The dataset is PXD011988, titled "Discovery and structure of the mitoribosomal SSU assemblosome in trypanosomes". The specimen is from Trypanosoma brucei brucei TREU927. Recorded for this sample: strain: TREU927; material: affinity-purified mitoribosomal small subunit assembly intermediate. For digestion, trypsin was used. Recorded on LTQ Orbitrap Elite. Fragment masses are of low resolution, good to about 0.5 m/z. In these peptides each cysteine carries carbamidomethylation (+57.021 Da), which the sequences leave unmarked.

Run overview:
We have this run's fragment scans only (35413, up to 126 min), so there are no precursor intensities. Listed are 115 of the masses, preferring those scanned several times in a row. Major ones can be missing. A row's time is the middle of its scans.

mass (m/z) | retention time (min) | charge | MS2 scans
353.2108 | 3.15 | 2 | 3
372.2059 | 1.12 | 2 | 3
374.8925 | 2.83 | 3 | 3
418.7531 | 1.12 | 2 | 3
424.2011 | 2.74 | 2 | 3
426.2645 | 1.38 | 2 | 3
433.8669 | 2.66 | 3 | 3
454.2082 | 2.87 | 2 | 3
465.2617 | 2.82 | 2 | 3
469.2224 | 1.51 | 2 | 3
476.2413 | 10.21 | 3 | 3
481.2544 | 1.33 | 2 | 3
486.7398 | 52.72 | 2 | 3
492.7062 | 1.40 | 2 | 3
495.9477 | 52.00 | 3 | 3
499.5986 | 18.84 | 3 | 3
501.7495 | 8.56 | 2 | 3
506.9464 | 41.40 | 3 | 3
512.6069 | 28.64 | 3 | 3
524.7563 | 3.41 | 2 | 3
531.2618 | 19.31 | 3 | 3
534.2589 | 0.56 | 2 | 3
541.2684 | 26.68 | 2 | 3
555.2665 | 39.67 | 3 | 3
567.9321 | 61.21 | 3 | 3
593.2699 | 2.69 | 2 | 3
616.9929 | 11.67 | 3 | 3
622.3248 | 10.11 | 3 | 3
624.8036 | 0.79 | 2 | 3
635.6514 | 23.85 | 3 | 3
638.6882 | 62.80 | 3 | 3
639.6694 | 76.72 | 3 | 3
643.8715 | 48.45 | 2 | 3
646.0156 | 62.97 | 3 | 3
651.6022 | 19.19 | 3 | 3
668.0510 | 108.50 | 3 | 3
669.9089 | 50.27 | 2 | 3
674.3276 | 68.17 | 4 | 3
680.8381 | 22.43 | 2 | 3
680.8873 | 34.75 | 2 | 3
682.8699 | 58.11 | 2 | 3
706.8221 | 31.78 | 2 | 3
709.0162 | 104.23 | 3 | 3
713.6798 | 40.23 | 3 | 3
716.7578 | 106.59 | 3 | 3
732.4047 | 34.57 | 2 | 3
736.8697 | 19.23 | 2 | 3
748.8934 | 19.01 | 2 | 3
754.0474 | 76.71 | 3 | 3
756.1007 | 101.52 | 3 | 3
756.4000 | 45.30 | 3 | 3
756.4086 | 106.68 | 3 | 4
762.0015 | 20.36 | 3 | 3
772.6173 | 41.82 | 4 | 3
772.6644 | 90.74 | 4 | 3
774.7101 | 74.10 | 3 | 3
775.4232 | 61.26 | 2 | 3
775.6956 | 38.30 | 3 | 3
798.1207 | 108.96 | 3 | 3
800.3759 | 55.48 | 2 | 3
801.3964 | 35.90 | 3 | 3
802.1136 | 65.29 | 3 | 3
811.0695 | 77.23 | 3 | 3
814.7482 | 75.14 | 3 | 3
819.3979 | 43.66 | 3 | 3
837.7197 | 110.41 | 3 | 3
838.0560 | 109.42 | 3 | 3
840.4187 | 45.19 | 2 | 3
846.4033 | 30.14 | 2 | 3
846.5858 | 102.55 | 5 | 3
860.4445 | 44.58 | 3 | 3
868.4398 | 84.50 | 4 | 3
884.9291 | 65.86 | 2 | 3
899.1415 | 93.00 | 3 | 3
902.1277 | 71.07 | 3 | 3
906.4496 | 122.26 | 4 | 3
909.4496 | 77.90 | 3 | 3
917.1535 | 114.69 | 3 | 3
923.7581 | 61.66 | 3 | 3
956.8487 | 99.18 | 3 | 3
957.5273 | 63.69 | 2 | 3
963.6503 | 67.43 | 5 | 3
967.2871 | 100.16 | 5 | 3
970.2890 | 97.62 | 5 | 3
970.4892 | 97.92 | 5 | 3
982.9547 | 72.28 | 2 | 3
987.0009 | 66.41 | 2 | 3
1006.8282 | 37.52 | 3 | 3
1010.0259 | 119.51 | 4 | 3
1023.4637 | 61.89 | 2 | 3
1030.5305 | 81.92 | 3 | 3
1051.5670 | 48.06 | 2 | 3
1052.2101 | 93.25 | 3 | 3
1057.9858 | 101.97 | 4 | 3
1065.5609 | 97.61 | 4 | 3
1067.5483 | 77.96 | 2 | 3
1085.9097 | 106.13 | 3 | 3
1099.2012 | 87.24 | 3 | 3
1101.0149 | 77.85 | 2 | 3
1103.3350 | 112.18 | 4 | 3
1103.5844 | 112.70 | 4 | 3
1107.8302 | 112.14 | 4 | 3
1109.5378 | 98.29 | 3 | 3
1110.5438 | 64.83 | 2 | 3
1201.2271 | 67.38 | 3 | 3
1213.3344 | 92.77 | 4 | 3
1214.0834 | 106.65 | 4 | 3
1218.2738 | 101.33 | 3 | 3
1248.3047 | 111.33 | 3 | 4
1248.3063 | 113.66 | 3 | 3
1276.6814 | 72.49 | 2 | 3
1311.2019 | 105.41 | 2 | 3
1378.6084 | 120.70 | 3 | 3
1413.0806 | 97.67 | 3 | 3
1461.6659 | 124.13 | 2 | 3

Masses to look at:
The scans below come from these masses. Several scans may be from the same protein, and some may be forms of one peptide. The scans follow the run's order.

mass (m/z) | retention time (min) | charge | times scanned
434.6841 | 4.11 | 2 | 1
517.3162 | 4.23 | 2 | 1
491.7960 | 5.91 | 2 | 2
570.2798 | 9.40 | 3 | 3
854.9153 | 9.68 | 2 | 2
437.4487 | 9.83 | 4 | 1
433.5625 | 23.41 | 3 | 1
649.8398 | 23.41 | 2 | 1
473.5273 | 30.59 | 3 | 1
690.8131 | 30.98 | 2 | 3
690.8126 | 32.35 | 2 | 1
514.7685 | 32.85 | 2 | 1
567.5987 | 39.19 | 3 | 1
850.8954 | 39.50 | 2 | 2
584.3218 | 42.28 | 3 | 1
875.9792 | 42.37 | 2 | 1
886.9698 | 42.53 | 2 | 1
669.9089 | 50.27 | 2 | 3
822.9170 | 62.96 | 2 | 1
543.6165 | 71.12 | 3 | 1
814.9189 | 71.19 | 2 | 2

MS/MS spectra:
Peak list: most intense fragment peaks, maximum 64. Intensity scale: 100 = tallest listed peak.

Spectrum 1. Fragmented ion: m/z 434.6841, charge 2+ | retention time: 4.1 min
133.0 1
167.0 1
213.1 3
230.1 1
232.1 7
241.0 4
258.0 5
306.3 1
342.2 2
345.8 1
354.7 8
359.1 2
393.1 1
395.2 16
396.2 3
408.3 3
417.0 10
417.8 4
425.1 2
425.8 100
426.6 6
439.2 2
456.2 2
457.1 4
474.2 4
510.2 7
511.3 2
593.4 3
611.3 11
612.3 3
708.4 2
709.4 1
ID: CPTDYGR - 99%
Source protein: Uncharacterized protein (Tb07.13M20.420, Q57YA9)
Fragment annotation: {"133.0": "a(1)", "230.1": "a(2)", "232.1": "y(2)", "241.0": "b(2)-NH3", "258.0": "b(2)", "354.7": "y(6)^2+", "359.1": "b(3)", "395.2": "y(3)", "396.2": "y(3) isotope", "425.8": "p-H2O^2+", "456.2": "b(4)-H2O", "457.1": "b(4)-NH3", "474.2": "b(4)", "510.2": "y(4)", "511.3": "y(4) isotope", "593.4": "y(5)-H2O", "611.3": "y(5)", "612.3": "y(5) isotope"}

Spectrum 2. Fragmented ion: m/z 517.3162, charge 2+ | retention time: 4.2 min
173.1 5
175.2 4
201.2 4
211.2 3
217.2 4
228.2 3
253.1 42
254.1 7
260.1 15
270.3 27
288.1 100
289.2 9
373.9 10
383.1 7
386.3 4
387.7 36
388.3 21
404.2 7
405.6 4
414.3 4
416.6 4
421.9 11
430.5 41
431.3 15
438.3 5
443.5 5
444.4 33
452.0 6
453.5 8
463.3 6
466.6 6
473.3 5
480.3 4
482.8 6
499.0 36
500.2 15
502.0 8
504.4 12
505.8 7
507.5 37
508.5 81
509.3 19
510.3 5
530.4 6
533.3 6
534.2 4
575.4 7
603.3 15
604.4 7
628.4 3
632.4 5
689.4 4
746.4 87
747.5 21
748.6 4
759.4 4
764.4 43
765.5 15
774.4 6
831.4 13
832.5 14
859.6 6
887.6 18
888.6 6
ID: LRPHVGNLK - 85%
Source protein: Uncharacterized protein (Tb07.13M20.420, Q57YA9)
Fragment annotation: {"253.1": "b(2)-NH3", "260.1": "y(2)", "270.3": "b(2)", "387.7": "b(7)^2+", "414.3": "y(4)-NH3", "444.4": "b(8)^2+", "504.4": "b(4)", "508.5": "p-H2O^2+", "530.4": "y(5)", "575.4": "a(5)", "603.3": "b(5)", "604.4": "b(5) isotope", "632.4": "a(6)", "764.4": "y(7)", "765.5": "y(7) isotope", "774.4": "b(7)", "887.6": "b(8)", "888.6": "b(8) isotope"}

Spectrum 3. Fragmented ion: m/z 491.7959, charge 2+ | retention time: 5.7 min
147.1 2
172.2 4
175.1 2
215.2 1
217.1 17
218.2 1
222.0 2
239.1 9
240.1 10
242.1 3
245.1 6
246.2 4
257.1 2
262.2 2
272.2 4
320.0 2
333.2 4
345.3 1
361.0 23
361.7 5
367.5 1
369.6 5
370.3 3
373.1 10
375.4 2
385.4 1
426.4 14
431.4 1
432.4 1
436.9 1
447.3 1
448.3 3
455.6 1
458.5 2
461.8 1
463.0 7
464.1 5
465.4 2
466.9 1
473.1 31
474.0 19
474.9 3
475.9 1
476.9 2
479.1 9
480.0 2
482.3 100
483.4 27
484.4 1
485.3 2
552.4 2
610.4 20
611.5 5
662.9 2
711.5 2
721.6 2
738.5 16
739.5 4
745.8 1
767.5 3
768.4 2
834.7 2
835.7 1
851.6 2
ID: MLQKPLPR - 99%
Source protein: Uncharacterized protein (Tb07.13M20.420, Q57YA9)
Fragment annotation: {"175.1": "y(1)", "217.1": "a(2)", "245.1": "b(2)", "272.2": "y(2)", "373.1": "b(3)", "426.4": "y(7)^2+", "482.3": "y(4)", "483.4": "y(4) isotope", "610.4": "y(5)", "611.5": "y(5) isotope", "738.5": "y(6)", "739.5": "y(6) isotope"}

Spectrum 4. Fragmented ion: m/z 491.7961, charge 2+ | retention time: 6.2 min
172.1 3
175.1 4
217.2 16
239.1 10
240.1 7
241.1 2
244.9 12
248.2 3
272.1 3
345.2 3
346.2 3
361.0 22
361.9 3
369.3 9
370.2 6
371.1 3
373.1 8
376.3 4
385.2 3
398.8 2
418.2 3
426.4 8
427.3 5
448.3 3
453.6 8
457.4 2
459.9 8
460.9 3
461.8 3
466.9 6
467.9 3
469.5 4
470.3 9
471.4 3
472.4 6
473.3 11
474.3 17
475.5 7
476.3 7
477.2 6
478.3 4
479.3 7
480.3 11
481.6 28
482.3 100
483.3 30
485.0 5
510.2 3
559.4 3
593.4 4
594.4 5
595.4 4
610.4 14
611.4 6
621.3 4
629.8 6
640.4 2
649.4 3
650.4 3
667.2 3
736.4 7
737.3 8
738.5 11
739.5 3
The same precursor as scan 3. Recurring here: that scan's b(3), y(1), y(2), y(4), y(5), y(6) and y(7)^2+.
ID: MLQKPLPR - 99%
Source protein: Uncharacterized protein (Tb07.13M20.420, Q57YA9)
Fragment annotation: {"175.1": "y(1)", "217.2": "a(2)", "272.1": "y(2)", "345.2": "a(3)", "373.1": "b(3)", "385.2": "y(3)", "426.4": "y(7)^2+", "482.3": "y(4)", "483.3": "y(4) isotope", "593.4": "y(5)-NH3", "610.4": "y(5)", "611.4": "y(5) isotope", "738.5": "y(6)", "739.5": "y(6) isotope"}

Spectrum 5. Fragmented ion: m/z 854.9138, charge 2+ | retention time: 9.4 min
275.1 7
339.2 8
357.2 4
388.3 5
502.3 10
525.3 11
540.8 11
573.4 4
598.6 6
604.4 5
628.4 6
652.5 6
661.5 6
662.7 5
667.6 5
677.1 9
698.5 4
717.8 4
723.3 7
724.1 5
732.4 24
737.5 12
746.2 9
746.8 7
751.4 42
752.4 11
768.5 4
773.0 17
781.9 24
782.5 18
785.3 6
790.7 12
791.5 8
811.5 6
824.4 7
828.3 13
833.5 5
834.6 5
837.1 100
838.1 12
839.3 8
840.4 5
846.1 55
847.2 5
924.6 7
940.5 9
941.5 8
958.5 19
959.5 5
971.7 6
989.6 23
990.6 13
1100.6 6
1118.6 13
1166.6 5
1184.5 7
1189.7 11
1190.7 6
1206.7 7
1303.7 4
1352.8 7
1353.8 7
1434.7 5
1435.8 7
ID: EVQYAEHTPEHIGAK - 99%
Source protein: Uncharacterized protein (Tb07.13M20.420, Q57YA9)
Fragment annotation: {"275.1": "y(3)", "339.2": "b(3)-H2O", "357.2": "b(3)", "388.3": "y(4)", "502.3": "b(4)-H2O", "525.3": "y(5)", "573.4": "b(5)-H2O", "677.1": "y(12)^2+", "737.5": "b(13)-H2O^2+", "751.4": "y(7)", "752.4": "y(7) isotope", "773.0": "b(14)-H2O^2+", "790.7": "y(14)^2+", "834.6": "y(8)-H2O", "839.3": "b(7)-H2O", "846.1": "p-H2O^2+", "940.5": "b(8)-H2O", "958.5": "b(8)", "959.5": "b(8) isotope", "989.6": "y(9)", "990.6": "y(9) isotope", "1100.6": "y(10)-H2O", "1118.6": "y(10)", "1166.6": "b(10)-H2O", "1184.5": "b(10)", "1189.7": "y(11)", "1190.7": "y(11) isotope", "1303.7": "b(11)-H2O", "1352.8": "y(12)", "1434.7": "b(12)"}

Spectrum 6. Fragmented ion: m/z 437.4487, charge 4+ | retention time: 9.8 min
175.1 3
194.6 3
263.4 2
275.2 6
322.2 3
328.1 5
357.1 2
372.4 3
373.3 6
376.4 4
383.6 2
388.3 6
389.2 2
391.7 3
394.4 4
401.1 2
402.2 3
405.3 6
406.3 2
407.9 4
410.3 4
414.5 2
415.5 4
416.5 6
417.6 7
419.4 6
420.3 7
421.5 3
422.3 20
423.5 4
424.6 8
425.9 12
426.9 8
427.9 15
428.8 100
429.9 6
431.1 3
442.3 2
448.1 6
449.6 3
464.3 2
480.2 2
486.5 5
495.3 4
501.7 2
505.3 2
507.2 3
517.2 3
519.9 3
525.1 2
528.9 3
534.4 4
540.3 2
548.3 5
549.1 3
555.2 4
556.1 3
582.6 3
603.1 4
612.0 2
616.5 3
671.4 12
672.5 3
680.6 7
Compared with scan 5, this peptide measures about 37.95 Da heavier. The peaks in common include that scan's b(3), y(3) and y(4).
ID: EVQYAEHTPEHIGAK with a calcium ion in place of two protons (+37.947 Da); the site is not settled - 90%
Source protein: Uncharacterized protein (Tb07.13M20.420, Q57YA9)
Fragment annotation: {"275.2": "y(3)", "357.1": "b(3)", "388.3": "y(4)", "389.2": "y(4) isotope", "671.4": "b(11)-H2O^2+"}

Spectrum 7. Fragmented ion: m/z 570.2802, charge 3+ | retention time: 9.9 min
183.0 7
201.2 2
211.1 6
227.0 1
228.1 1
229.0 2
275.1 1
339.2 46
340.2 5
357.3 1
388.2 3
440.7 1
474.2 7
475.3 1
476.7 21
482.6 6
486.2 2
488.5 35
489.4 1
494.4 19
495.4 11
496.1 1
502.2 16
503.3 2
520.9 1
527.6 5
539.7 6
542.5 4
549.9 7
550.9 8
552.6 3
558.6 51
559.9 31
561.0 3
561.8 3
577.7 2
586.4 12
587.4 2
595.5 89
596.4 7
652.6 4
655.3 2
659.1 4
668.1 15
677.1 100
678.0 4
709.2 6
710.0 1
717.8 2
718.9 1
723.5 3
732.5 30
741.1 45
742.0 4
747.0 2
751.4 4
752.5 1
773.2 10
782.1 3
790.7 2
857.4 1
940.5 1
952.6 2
The same neutral mass as scan 5, in a different charge state. Recurring here: scan 5's y(4), y(7) and y(12)^2+.
ID: EVQYAEHTPEHIGAK - 99%
Source protein: Uncharacterized protein (Tb07.13M20.420, Q57YA9)
Fragment annotation: {"211.1": "b(2)-H2O", "339.2": "b(3)-H2O", "388.2": "y(4)", "494.4": "y(13)^3+", "502.2": "b(4)-H2O", "503.3": "b(4)-H2O isotope", "559.9": "y(10)^2+", "586.4": "y(11)-H2O^2+", "595.5": "y(11)^2+", "668.1": "y(12)-H2O^2+", "677.1": "y(12)^2+", "717.8": "b(12)^2+", "741.1": "y(13)^2+", "751.4": "y(7)", "752.5": "y(7) isotope", "773.2": "b(14)-H2O^2+"}

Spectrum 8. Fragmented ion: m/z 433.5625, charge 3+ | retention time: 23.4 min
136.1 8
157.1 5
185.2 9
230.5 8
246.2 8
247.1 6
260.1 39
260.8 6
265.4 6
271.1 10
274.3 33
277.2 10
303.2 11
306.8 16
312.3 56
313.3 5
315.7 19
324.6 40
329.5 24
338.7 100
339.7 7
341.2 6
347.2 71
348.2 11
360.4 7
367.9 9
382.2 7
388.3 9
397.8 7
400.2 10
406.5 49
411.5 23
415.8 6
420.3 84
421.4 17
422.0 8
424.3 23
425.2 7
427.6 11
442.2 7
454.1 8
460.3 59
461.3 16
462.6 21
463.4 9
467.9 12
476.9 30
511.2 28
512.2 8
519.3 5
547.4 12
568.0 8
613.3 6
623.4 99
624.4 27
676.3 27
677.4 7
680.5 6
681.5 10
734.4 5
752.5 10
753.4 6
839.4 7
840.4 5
ID: GGREFEYLTVK - 99%
Source protein: Uncharacterized protein (Tb07.13M20.420, Q57YA9)
Fragment annotation: {"136.1": "imm Y", "246.2": "y(2)", "271.1": "b(3)", "274.3": "b(5)^2+", "303.2": "y(5)-H2O^2+", "312.3": "y(5)^2+", "338.7": "b(6)^2+", "347.2": "y(3)", "367.9": "y(6)-H2O^2+", "382.2": "b(4)-H2O", "400.2": "b(4)", "420.3": "b(7)^2+", "427.6": "p-H2O^3+", "460.3": "y(4)", "461.3": "y(4) isotope", "467.9": "b(8)-H2O^2+", "476.9": "b(8)^2+", "547.4": "b(5)", "623.4": "y(5)", "624.4": "y(5) isotope", "676.3": "b(6)", "677.4": "b(6) isotope", "734.4": "y(6)-H2O", "752.5": "y(6)", "753.4": "y(6) isotope", "839.4": "b(7)", "840.4": "b(7) isotope"}

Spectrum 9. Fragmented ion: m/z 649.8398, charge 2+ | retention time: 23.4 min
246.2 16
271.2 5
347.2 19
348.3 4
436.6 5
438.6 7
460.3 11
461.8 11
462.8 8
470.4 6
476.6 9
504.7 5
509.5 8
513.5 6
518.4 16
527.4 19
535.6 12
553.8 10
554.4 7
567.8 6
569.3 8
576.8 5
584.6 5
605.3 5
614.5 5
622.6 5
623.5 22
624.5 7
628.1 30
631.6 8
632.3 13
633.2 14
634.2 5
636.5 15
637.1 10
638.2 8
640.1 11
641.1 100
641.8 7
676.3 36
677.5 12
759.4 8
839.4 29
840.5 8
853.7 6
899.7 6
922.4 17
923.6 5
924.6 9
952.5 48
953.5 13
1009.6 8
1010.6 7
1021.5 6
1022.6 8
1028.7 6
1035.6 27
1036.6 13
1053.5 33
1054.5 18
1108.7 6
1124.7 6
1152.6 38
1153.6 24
The same neutral mass as scan 8, at another charge and at about the same time. Shared peaks include that scan's b(3), b(6), b(7), y(2), y(3), y(4) and y(5).
ID: GGREFEYLTVK - 99%
Source protein: Uncharacterized protein (Tb07.13M20.420, Q57YA9)
Fragment annotation: {"246.2": "y(2)", "271.2": "b(3)", "347.2": "y(3)", "460.3": "y(4)", "527.4": "b(9)^2+", "605.3": "y(5)-H2O", "623.5": "y(5)", "624.5": "y(5) isotope", "641.1": "p-H2O^2+", "676.3": "b(6)", "677.5": "b(6) isotope", "839.4": "b(7)", "840.5": "b(7) isotope", "899.7": "y(7)", "952.5": "b(8)", "953.5": "b(8) isotope", "1028.7": "y(8)", "1035.6": "b(9)-H2O", "1036.6": "b(9)-H2O isotope", "1053.5": "b(9)", "1054.5": "b(9) isotope", "1124.7": "a(10)", "1152.6": "b(10)", "1153.6": "b(10) isotope"}

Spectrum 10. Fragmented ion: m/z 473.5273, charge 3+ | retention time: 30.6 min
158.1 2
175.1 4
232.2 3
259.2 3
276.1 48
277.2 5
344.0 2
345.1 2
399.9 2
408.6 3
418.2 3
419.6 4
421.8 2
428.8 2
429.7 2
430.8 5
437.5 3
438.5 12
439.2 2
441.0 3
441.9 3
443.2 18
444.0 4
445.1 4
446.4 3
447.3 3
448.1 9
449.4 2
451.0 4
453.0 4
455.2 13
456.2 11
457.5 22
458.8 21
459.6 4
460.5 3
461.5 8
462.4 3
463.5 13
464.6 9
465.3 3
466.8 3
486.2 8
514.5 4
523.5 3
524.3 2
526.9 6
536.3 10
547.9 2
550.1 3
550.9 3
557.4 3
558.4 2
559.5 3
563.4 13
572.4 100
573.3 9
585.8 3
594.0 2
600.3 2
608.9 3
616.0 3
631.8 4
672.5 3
ID: STVCLWGEGDTR + a calcium ion in place of two protons (+37.947 Da) (site open) - 40%
Source protein: Uncharacterized protein (Tb07.13M20.420, Q57YA9), if the peptide is right
Fragment annotation: {"175.1": "y(1)", "276.1": "y(2)", "448.1": "y(4) or b(4)", "486.2": "y(8)^2+ or b(8)^2+", "563.4": "b(10)-H2O^2+", "572.4": "b(10)^2+"}

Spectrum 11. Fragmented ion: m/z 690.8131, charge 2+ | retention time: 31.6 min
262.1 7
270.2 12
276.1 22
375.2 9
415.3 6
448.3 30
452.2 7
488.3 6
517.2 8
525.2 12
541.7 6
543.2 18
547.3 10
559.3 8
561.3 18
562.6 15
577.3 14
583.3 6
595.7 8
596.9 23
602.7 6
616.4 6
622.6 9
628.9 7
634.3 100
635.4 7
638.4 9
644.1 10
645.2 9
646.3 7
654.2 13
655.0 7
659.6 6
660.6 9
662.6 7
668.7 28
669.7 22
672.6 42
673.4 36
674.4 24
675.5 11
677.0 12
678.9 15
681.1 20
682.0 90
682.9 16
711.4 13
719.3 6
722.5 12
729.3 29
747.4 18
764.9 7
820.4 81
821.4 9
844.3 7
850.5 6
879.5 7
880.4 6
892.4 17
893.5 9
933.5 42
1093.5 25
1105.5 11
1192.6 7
ID: STVCLWGEGDTR - 99%
Source protein: Uncharacterized protein (Tb07.13M20.420, Q57YA9)
Fragment annotation: {"270.2": "b(3)-H2O", "276.1": "y(2)", "448.3": "y(4) or b(4)", "547.3": "y(9)^2+", "559.3": "y(5)-H2O", "561.3": "b(5)", "577.3": "y(5)", "596.9": "y(10)^2+", "616.4": "y(6)-H2O", "634.3": "y(6)", "635.4": "y(6) isotope", "682.0": "p-H2O^2+", "729.3": "b(6)-H2O", "747.4": "b(6)", "820.4": "y(7)", "821.4": "y(7) isotope", "933.5": "y(8)", "1093.5": "y(9)", "1105.5": "b(10)", "1192.6": "y(10)"}

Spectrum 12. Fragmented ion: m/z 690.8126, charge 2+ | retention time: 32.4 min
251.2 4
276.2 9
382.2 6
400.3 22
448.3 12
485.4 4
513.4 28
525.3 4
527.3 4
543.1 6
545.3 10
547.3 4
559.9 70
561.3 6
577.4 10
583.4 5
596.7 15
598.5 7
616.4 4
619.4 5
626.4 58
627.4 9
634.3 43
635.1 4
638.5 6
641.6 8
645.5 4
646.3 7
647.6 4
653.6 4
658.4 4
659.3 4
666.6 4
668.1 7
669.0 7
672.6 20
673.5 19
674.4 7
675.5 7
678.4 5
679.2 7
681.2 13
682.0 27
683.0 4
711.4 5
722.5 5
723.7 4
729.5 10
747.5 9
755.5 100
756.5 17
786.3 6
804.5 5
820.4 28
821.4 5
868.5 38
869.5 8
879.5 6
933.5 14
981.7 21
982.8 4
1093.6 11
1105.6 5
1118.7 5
Same precursor as scan 11. Recurring here: that scan's b(10), y(2), y(5), y(6), y(7), y(9), y(9)^2+ and y(10)^2+.
ID: STVCLWGEGDTR - 99%
Source protein: Uncharacterized protein (Tb07.13M20.420, Q57YA9)
Fragment annotation: {"276.2": "y(2)", "448.3": "y(4) or b(4)", "547.3": "y(9)^2+", "561.3": "b(5)", "577.4": "y(5)", "596.7": "y(10)^2+", "616.4": "y(6)-H2O", "634.3": "y(6)", "682.0": "p-H2O^2+", "729.5": "b(6)-H2O", "747.5": "b(6)", "804.5": "b(7)", "820.4": "y(7)", "821.4": "y(7) isotope", "933.5": "y(8) or b(8)", "1093.6": "y(9)", "1105.6": "b(10)"}

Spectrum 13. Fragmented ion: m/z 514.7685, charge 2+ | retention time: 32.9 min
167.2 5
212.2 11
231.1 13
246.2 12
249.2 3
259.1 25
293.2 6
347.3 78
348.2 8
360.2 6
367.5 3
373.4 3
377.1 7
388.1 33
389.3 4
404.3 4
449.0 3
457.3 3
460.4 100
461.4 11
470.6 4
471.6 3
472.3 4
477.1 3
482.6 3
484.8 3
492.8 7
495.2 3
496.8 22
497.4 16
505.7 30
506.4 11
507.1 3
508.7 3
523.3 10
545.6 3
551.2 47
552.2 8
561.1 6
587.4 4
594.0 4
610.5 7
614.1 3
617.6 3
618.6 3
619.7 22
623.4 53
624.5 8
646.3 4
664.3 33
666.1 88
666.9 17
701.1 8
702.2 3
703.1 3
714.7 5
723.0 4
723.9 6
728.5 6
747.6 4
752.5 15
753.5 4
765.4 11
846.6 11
Relative to scan 9, this peptide measures about 270.14 Da lighter. Shared peaks include scan 9's y(2), y(3), y(4) and y(5).
ID: EFEYLTVK - 90%
Source protein: Uncharacterized protein (Tb07.13M20.420, Q57YA9)
Fragment annotation: {"246.2": "y(2)", "249.2": "a(2)", "259.1": "b(2)-H2O", "347.3": "y(3)", "388.1": "b(3)-H2O", "389.3": "b(3)-H2O isotope", "460.4": "y(4)", "461.4": "y(4) isotope", "505.7": "p-H2O^2+", "551.2": "b(4)-H2O", "552.2": "b(4)-H2O isotope", "623.4": "y(5)", "624.5": "y(5) isotope", "664.3": "b(5)-H2O", "752.5": "y(6)", "753.5": "y(6) isotope", "765.4": "b(6)-H2O"}

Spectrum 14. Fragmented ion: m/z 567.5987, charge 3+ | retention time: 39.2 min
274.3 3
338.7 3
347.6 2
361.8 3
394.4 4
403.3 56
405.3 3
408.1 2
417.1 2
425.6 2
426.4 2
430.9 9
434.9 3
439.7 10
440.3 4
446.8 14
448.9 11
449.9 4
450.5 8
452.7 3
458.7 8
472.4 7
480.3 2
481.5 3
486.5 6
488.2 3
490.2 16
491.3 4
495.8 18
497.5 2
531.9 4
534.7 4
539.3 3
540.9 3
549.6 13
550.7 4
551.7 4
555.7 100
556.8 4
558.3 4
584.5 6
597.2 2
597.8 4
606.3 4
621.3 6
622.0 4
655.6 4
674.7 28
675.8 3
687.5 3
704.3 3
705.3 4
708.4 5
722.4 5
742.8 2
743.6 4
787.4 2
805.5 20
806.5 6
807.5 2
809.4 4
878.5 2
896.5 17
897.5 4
ID: SWHTPLSSPSMWER - 99%
Source protein: Uncharacterized protein (Tb07.13M20.420, Q57YA9)
Fragment annotation: {"403.3": "y(6)^2+", "405.3": "b(7)^2+", "439.7": "b(8)-H2O^2+", "446.8": "y(7)^2+", "448.9": "b(8)^2+", "490.2": "y(3) or y(8)^2+", "540.9": "b(10)^2+", "606.3": "b(11)^2+", "621.3": "y(4)", "708.4": "y(5)", "722.4": "b(6)", "787.4": "y(6)-H2O", "805.5": "y(6)", "806.5": "y(6) isotope", "809.4": "b(7)", "896.5": "b(8)", "897.5": "b(8) isotope"}

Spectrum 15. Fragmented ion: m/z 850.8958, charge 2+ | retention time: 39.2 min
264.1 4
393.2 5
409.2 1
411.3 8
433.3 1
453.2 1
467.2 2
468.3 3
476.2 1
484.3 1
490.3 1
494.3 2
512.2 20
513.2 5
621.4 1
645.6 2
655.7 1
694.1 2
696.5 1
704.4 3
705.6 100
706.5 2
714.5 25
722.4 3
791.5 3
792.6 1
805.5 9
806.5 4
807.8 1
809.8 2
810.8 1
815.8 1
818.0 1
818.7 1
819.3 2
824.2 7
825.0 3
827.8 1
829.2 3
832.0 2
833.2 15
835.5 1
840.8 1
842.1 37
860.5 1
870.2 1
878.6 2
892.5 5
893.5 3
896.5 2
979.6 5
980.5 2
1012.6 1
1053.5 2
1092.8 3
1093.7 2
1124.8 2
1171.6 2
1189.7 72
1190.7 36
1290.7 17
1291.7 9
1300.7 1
Same neutral mass as scan 14, in a different charge state and at about the same time. Recurring here: scan 14's b(6), b(8) and y(6).
ID: SWHTPLSSPSMWER - 99%
Source protein: Uncharacterized protein (Tb07.13M20.420, Q57YA9)
Fragment annotation: {"393.2": "b(3)-H2O", "411.3": "b(3)", "512.2": "b(4)", "513.2": "b(4) isotope", "704.4": "b(6)-H2O", "705.6": "y(12)-H2O^2+", "714.5": "y(12)^2+", "722.4": "b(6)", "791.5": "b(7)-H2O", "792.6": "b(7)-H2O isotope", "805.5": "y(6)", "806.5": "y(6) isotope", "842.1": "p-H2O^2+", "892.5": "y(7)", "893.5": "y(7) isotope", "896.5": "b(8)", "979.6": "y(8)", "980.5": "y(8) isotope", "1189.7": "y(10)", "1190.7": "y(10) isotope", "1290.7": "y(11)", "1291.7": "y(11) isotope"}

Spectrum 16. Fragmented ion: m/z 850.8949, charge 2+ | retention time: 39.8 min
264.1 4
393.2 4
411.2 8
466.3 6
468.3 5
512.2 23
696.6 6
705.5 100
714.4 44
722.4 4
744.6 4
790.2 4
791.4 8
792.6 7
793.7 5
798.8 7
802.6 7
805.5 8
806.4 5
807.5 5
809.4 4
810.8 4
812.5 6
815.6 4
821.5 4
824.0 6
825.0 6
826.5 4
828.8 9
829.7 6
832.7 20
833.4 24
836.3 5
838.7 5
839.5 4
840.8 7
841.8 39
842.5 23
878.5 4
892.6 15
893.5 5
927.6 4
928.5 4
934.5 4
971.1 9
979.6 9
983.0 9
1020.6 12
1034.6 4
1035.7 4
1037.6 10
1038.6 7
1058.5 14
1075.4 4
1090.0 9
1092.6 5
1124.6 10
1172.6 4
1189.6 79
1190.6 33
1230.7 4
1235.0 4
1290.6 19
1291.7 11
The same neutral mass as scan 14, at another charge. Recurring here: scan 14's b(6), b(7) and y(6).
ID: SWHTPLSSPSMWER - 99%
Source protein: Uncharacterized protein (Tb07.13M20.420, Q57YA9)
Fragment annotation: {"393.2": "b(3)-H2O", "411.2": "b(3)", "512.2": "b(4)", "705.5": "y(12)-H2O^2+", "714.4": "y(12)^2+", "722.4": "b(6)", "791.4": "b(7)-H2O", "805.5": "y(6)", "806.4": "y(6) isotope", "807.5": "y(13)^2+", "809.4": "b(7)", "841.8": "p-H2O^2+", "878.5": "b(8)-H2O", "892.6": "y(7)", "893.5": "y(7) isotope", "979.6": "y(8)", "1092.6": "y(9)", "1172.6": "y(10)-NH3", "1189.6": "y(10)", "1190.6": "y(10) isotope", "1290.6": "y(11)", "1291.7": "y(11) isotope"}

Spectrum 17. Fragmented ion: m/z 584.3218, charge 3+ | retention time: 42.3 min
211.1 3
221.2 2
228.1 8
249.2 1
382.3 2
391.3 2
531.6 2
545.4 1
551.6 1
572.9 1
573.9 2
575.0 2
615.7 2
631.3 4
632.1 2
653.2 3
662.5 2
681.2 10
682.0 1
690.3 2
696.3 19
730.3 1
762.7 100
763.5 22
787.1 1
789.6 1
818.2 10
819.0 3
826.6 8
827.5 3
ID: VQYVAEGSKPVWLFK - 90%
Source protein: Uncharacterized protein (Tb07.13M20.420, Q57YA9)
Fragment annotation: {"211.1": "b(2)-NH3", "228.1": "b(2)", "531.6": "y(9)^2+", "631.3": "y(11)^2+", "681.2": "y(12)^2+", "690.3": "b(6)", "762.7": "y(13)^2+", "826.6": "y(14)^2+"}

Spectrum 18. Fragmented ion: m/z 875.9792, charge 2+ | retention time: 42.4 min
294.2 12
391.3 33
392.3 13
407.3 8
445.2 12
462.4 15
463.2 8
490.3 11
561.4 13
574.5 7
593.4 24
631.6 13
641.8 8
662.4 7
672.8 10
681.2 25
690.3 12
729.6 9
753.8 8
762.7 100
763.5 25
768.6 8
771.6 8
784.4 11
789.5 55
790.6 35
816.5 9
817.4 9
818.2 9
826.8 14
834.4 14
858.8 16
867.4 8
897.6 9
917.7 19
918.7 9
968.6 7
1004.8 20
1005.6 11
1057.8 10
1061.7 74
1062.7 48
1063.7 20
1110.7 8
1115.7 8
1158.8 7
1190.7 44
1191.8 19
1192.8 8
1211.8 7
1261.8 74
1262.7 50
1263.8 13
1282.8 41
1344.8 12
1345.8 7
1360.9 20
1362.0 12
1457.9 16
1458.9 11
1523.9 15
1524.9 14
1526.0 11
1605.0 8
The same neutral mass as scan 17, at another charge and at about the same time. Recurring here: scan 17's b(6), y(11)^2+, y(12)^2+, y(13)^2+ and y(14)^2+.
ID: VQYVAEGSKPVWLFK - 99%
Source protein: Uncharacterized protein (Tb07.13M20.420, Q57YA9)
Fragment annotation: {"294.2": "y(2)", "391.3": "b(3)", "407.3": "y(3)", "462.4": "a(4)", "490.3": "b(4)", "561.4": "b(5)", "593.4": "y(4)", "631.6": "y(11)^2+", "662.4": "a(6)", "681.2": "y(12)^2+", "690.3": "b(6)", "762.7": "y(13)^2+", "771.6": "y(6)-H2O", "789.5": "y(6)", "790.6": "y(6) isotope", "816.5": "b(8)-H2O", "826.8": "y(14)^2+", "834.4": "b(8)", "917.7": "y(7)", "918.7": "y(7) isotope", "1004.8": "y(8)", "1005.6": "y(8) isotope", "1061.7": "y(9)", "1062.7": "y(9) isotope", "1158.8": "b(11)", "1190.7": "y(10)", "1191.8": "y(10) isotope", "1261.8": "y(11)", "1262.7": "y(11) isotope", "1344.8": "b(12)", "1345.8": "b(12) isotope", "1360.9": "y(12)", "1362.0": "y(12) isotope", "1457.9": "b(13)", "1458.9": "b(13) isotope", "1523.9": "y(13)", "1524.9": "y(13) isotope", "1605.0": "b(14)"}

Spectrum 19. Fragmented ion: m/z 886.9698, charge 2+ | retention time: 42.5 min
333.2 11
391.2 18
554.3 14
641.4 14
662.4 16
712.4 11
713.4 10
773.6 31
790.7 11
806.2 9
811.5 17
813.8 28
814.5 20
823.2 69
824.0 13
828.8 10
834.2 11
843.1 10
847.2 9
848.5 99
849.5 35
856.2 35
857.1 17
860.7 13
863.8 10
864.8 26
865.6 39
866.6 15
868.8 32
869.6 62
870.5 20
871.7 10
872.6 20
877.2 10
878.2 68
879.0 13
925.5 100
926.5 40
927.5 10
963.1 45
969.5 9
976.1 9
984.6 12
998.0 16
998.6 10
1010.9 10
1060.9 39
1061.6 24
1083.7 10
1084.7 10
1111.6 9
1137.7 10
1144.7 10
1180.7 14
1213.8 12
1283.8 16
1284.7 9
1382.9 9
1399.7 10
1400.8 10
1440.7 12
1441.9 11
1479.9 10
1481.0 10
Against scan 18, this peptide measures about 21.98 Da heavier. Recurring here: scan 18's b(3). Moved by the same mass: that scan's b(6) to 712.4, b(8) to 856.2, b(11) to 1180.7, b(13) to 1479.9, y(11) to 1283.8.
ID: VQYVAEGSKPVWLFK, carrying a sodium ion in place of a proton (+21.982 Da) at an undetermined site - 90%
Source protein: Uncharacterized protein (Tb07.13M20.420, Q57YA9)
Fragment annotation: {"391.2": "b(3)", "712.4": "b(6)", "773.6": "y(13)^2+", "856.2": "b(8)", "857.1": "b(8) isotope", "878.2": "p-H2O^2+", "984.6": "b(9)", "1180.7": "b(11)", "1283.8": "y(11)", "1284.7": "y(11) isotope", "1382.9": "y(12)", "1479.9": "b(13)", "1481.0": "b(13) isotope"}

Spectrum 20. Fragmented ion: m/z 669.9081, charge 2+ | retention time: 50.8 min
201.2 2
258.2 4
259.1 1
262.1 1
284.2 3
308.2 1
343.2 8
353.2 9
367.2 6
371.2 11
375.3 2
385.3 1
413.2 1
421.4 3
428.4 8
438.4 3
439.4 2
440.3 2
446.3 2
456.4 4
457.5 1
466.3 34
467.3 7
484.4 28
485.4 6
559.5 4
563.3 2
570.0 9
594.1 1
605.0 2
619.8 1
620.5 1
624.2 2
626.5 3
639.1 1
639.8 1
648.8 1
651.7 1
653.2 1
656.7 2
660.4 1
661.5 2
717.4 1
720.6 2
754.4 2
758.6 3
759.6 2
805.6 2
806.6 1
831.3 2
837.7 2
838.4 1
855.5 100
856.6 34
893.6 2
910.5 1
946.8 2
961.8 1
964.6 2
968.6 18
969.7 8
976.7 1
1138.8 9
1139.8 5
ID: TVGLLPAQLALSR - 99%
Source protein: Uncharacterized protein (Tb07.13M20.420, Q57YA9)
Fragment annotation: {"258.2": "b(3)", "343.2": "a(4)", "353.2": "b(4)-H2O", "371.2": "b(4)", "456.4": "a(5)", "466.3": "b(5)-H2O", "484.4": "b(5)", "485.4": "b(5) isotope", "559.5": "y(5)", "570.0": "y(11)^2+", "758.6": "y(7)", "759.6": "y(7) isotope", "837.7": "y(8)-H2O", "855.5": "y(8)", "856.6": "y(8) isotope", "946.8": "b(10)-H2O", "968.6": "y(9)", "969.7": "y(9) isotope", "1138.8": "y(11)", "1139.8": "y(11) isotope"}

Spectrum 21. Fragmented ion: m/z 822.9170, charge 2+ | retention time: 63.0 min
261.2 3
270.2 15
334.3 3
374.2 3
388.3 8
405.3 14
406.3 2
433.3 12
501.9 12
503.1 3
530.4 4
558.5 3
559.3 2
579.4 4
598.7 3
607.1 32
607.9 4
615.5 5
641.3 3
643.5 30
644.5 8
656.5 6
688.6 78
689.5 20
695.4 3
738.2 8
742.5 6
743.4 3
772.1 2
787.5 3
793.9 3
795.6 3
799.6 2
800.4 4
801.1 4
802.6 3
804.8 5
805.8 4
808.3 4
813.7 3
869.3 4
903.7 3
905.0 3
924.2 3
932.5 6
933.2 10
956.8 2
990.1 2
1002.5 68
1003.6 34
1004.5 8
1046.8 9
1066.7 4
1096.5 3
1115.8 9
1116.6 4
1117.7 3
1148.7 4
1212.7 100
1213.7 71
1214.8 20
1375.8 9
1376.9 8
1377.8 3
ID: GLVYPLPYYAM[+15.9949]WR - 99%
Source protein: Uncharacterized protein (Tb07.13M20.420, Q57YA9)
Fragment annotation: {"270.2": "b(3)", "405.3": "a(4)", "433.3": "b(4)", "501.9": "y(7)^2+", "530.4": "b(5)", "558.5": "y(8)^2+", "579.4": "y(4)", "607.1": "y(9)^2+", "615.5": "a(6)", "643.5": "b(6)", "644.5": "b(6) isotope", "688.6": "y(10)^2+", "742.5": "y(5)", "743.4": "y(5) isotope", "903.7": "b(8)", "1002.5": "y(7)", "1003.6": "y(7) isotope", "1066.7": "b(9)", "1115.8": "y(8)", "1116.6": "y(8) isotope", "1212.7": "y(9)", "1213.7": "y(9) isotope", "1375.8": "y(10)", "1376.9": "y(10) isotope"}

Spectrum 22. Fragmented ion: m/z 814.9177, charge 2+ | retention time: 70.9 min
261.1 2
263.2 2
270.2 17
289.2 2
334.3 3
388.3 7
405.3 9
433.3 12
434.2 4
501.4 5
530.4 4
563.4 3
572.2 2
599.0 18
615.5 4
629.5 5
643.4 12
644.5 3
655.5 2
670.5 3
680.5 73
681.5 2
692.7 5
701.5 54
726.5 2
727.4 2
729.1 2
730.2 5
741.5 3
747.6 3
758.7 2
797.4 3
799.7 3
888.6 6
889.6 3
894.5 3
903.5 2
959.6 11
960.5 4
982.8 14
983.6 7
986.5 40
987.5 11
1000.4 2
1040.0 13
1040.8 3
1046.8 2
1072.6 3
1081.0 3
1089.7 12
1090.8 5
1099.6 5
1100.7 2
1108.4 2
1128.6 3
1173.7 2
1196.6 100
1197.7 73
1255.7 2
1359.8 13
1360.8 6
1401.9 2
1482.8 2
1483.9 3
Relative to scan 21, the neutral mass is about 16.00 Da lighter. Shared peaks include that scan's b(3), b(4), b(5), b(6) and b(8). Shifted by that mass: that scan's y(4) to 563.4, y(5) to 726.5, y(7) to 986.5, y(8) to 1099.6, y(9) to 1196.6.
ID: GLVYPLPYYAMWR - 99%
Source protein: Uncharacterized protein (Tb07.13M20.420, Q57YA9)
Fragment annotation: {"270.2": "b(3)", "405.3": "a(4)", "433.3": "b(4)", "434.2": "b(4) isotope", "530.4": "b(5)", "563.4": "y(4)", "599.0": "y(9)^2+", "615.5": "a(6)", "643.4": "b(6)", "644.5": "b(6) isotope", "680.5": "y(10)^2+", "726.5": "y(5)", "903.5": "b(8)", "986.5": "y(7)", "987.5": "y(7) isotope", "1099.6": "y(8)", "1100.7": "y(8) isotope", "1196.6": "y(9)", "1197.7": "y(9) isotope", "1359.8": "y(10)", "1360.8": "y(10) isotope"}

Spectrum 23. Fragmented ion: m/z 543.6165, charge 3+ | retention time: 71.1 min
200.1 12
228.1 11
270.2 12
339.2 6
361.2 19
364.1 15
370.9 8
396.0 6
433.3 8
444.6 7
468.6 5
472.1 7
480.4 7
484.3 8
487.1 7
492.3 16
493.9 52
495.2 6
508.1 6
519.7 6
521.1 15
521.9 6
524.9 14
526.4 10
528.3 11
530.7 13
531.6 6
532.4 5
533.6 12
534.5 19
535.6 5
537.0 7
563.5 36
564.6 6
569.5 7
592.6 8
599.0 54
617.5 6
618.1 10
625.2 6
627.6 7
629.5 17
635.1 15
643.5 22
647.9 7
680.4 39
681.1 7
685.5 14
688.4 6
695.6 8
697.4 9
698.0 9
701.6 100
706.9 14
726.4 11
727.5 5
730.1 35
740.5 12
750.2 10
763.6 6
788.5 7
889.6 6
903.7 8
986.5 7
Same neutral mass as scan 22, at another charge and at about the same time. Recurring here: scan 22's b(4), b(6), b(8), y(4), y(5), y(7), y(9)^2+ and y(10)^2+.
ID: GLVYPLPYYAMWR - 99%
Source protein: Uncharacterized protein (Tb07.13M20.420, Q57YA9)
Fragment annotation: {"270.2": "b(3)", "361.2": "y(2)", "364.1": "y(5)^2+", "370.9": "b(7)^2+", "433.3": "b(4)", "492.3": "y(3)", "493.9": "y(7)^2+", "524.9": "b(9)-H2O^2+", "563.5": "y(4)", "564.6": "y(4) isotope", "569.5": "b(10)^2+", "599.0": "y(9)^2+", "635.1": "b(11)^2+", "643.5": "b(6)", "680.4": "y(10)^2+", "726.4": "y(5)", "727.5": "y(5) isotope", "730.1": "y(11)^2+", "740.5": "b(7)", "889.6": "y(6)", "903.7": "b(8)", "986.5": "y(7)"}

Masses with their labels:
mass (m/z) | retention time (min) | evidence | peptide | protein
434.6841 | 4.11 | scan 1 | CPTDYGR | Tb07.13M20.420
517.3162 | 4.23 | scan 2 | LRPHVGNLK | Tb07.13M20.420
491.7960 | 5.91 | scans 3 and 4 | MLQKPLPR | Tb07.13M20.420
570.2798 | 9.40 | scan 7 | EVQYAEHTPEHIGAK | Tb07.13M20.420
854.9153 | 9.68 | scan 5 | EVQYAEHTPEHIGAK | Tb07.13M20.420
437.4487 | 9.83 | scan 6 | EVQYAEHTPEHIGAK, carrying a calcium ion in place of two protons (+37.947 Da) at an undetermined site | Tb07.13M20.420
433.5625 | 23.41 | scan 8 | GGREFEYLTVK | Tb07.13M20.420
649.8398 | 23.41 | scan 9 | GGREFEYLTVK | Tb07.13M20.420
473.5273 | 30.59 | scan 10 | STVCLWGEGDTR + a calcium ion in place of two protons (+37.947 Da) (site open) (only a guess) | Tb07.13M20.420, if the peptide is right
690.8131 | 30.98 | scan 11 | STVCLWGEGDTR | Tb07.13M20.420
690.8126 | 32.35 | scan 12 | STVCLWGEGDTR | Tb07.13M20.420
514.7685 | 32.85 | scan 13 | EFEYLTVK | Tb07.13M20.420
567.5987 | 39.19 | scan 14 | SWHTPLSSPSMWER | Tb07.13M20.420
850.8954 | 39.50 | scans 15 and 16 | SWHTPLSSPSMWER | Tb07.13M20.420
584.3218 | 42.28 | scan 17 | VQYVAEGSKPVWLFK | Tb07.13M20.420
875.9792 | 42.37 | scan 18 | VQYVAEGSKPVWLFK | Tb07.13M20.420
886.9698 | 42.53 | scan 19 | VQYVAEGSKPVWLFK with a sodium ion in place of a proton (+21.982 Da); the site is not settled | Tb07.13M20.420
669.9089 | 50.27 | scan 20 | TVGLLPAQLALSR | Tb07.13M20.420
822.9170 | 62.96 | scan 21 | GLVYPLPYYAM[+15.9949]WR | Tb07.13M20.420
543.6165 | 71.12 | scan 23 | GLVYPLPYYAMWR | Tb07.13M20.420
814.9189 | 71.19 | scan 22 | GLVYPLPYYAMWR | Tb07.13M20.420

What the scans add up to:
- Scans 1, 2, 3, 4, 5, 6, 7, 8, 9, 11, 12, 13, 14, 15, 16, 17, 18, 19, 20, 21, 22 and 23: 11 peptides of Uncharacterized protein (Tb07.13M20.420, Q57YA9). These scans cover residues 15-27, 31-52, 63-74, 86-103 and 107-158 of its 309 residues. Scan 10 may belong here too.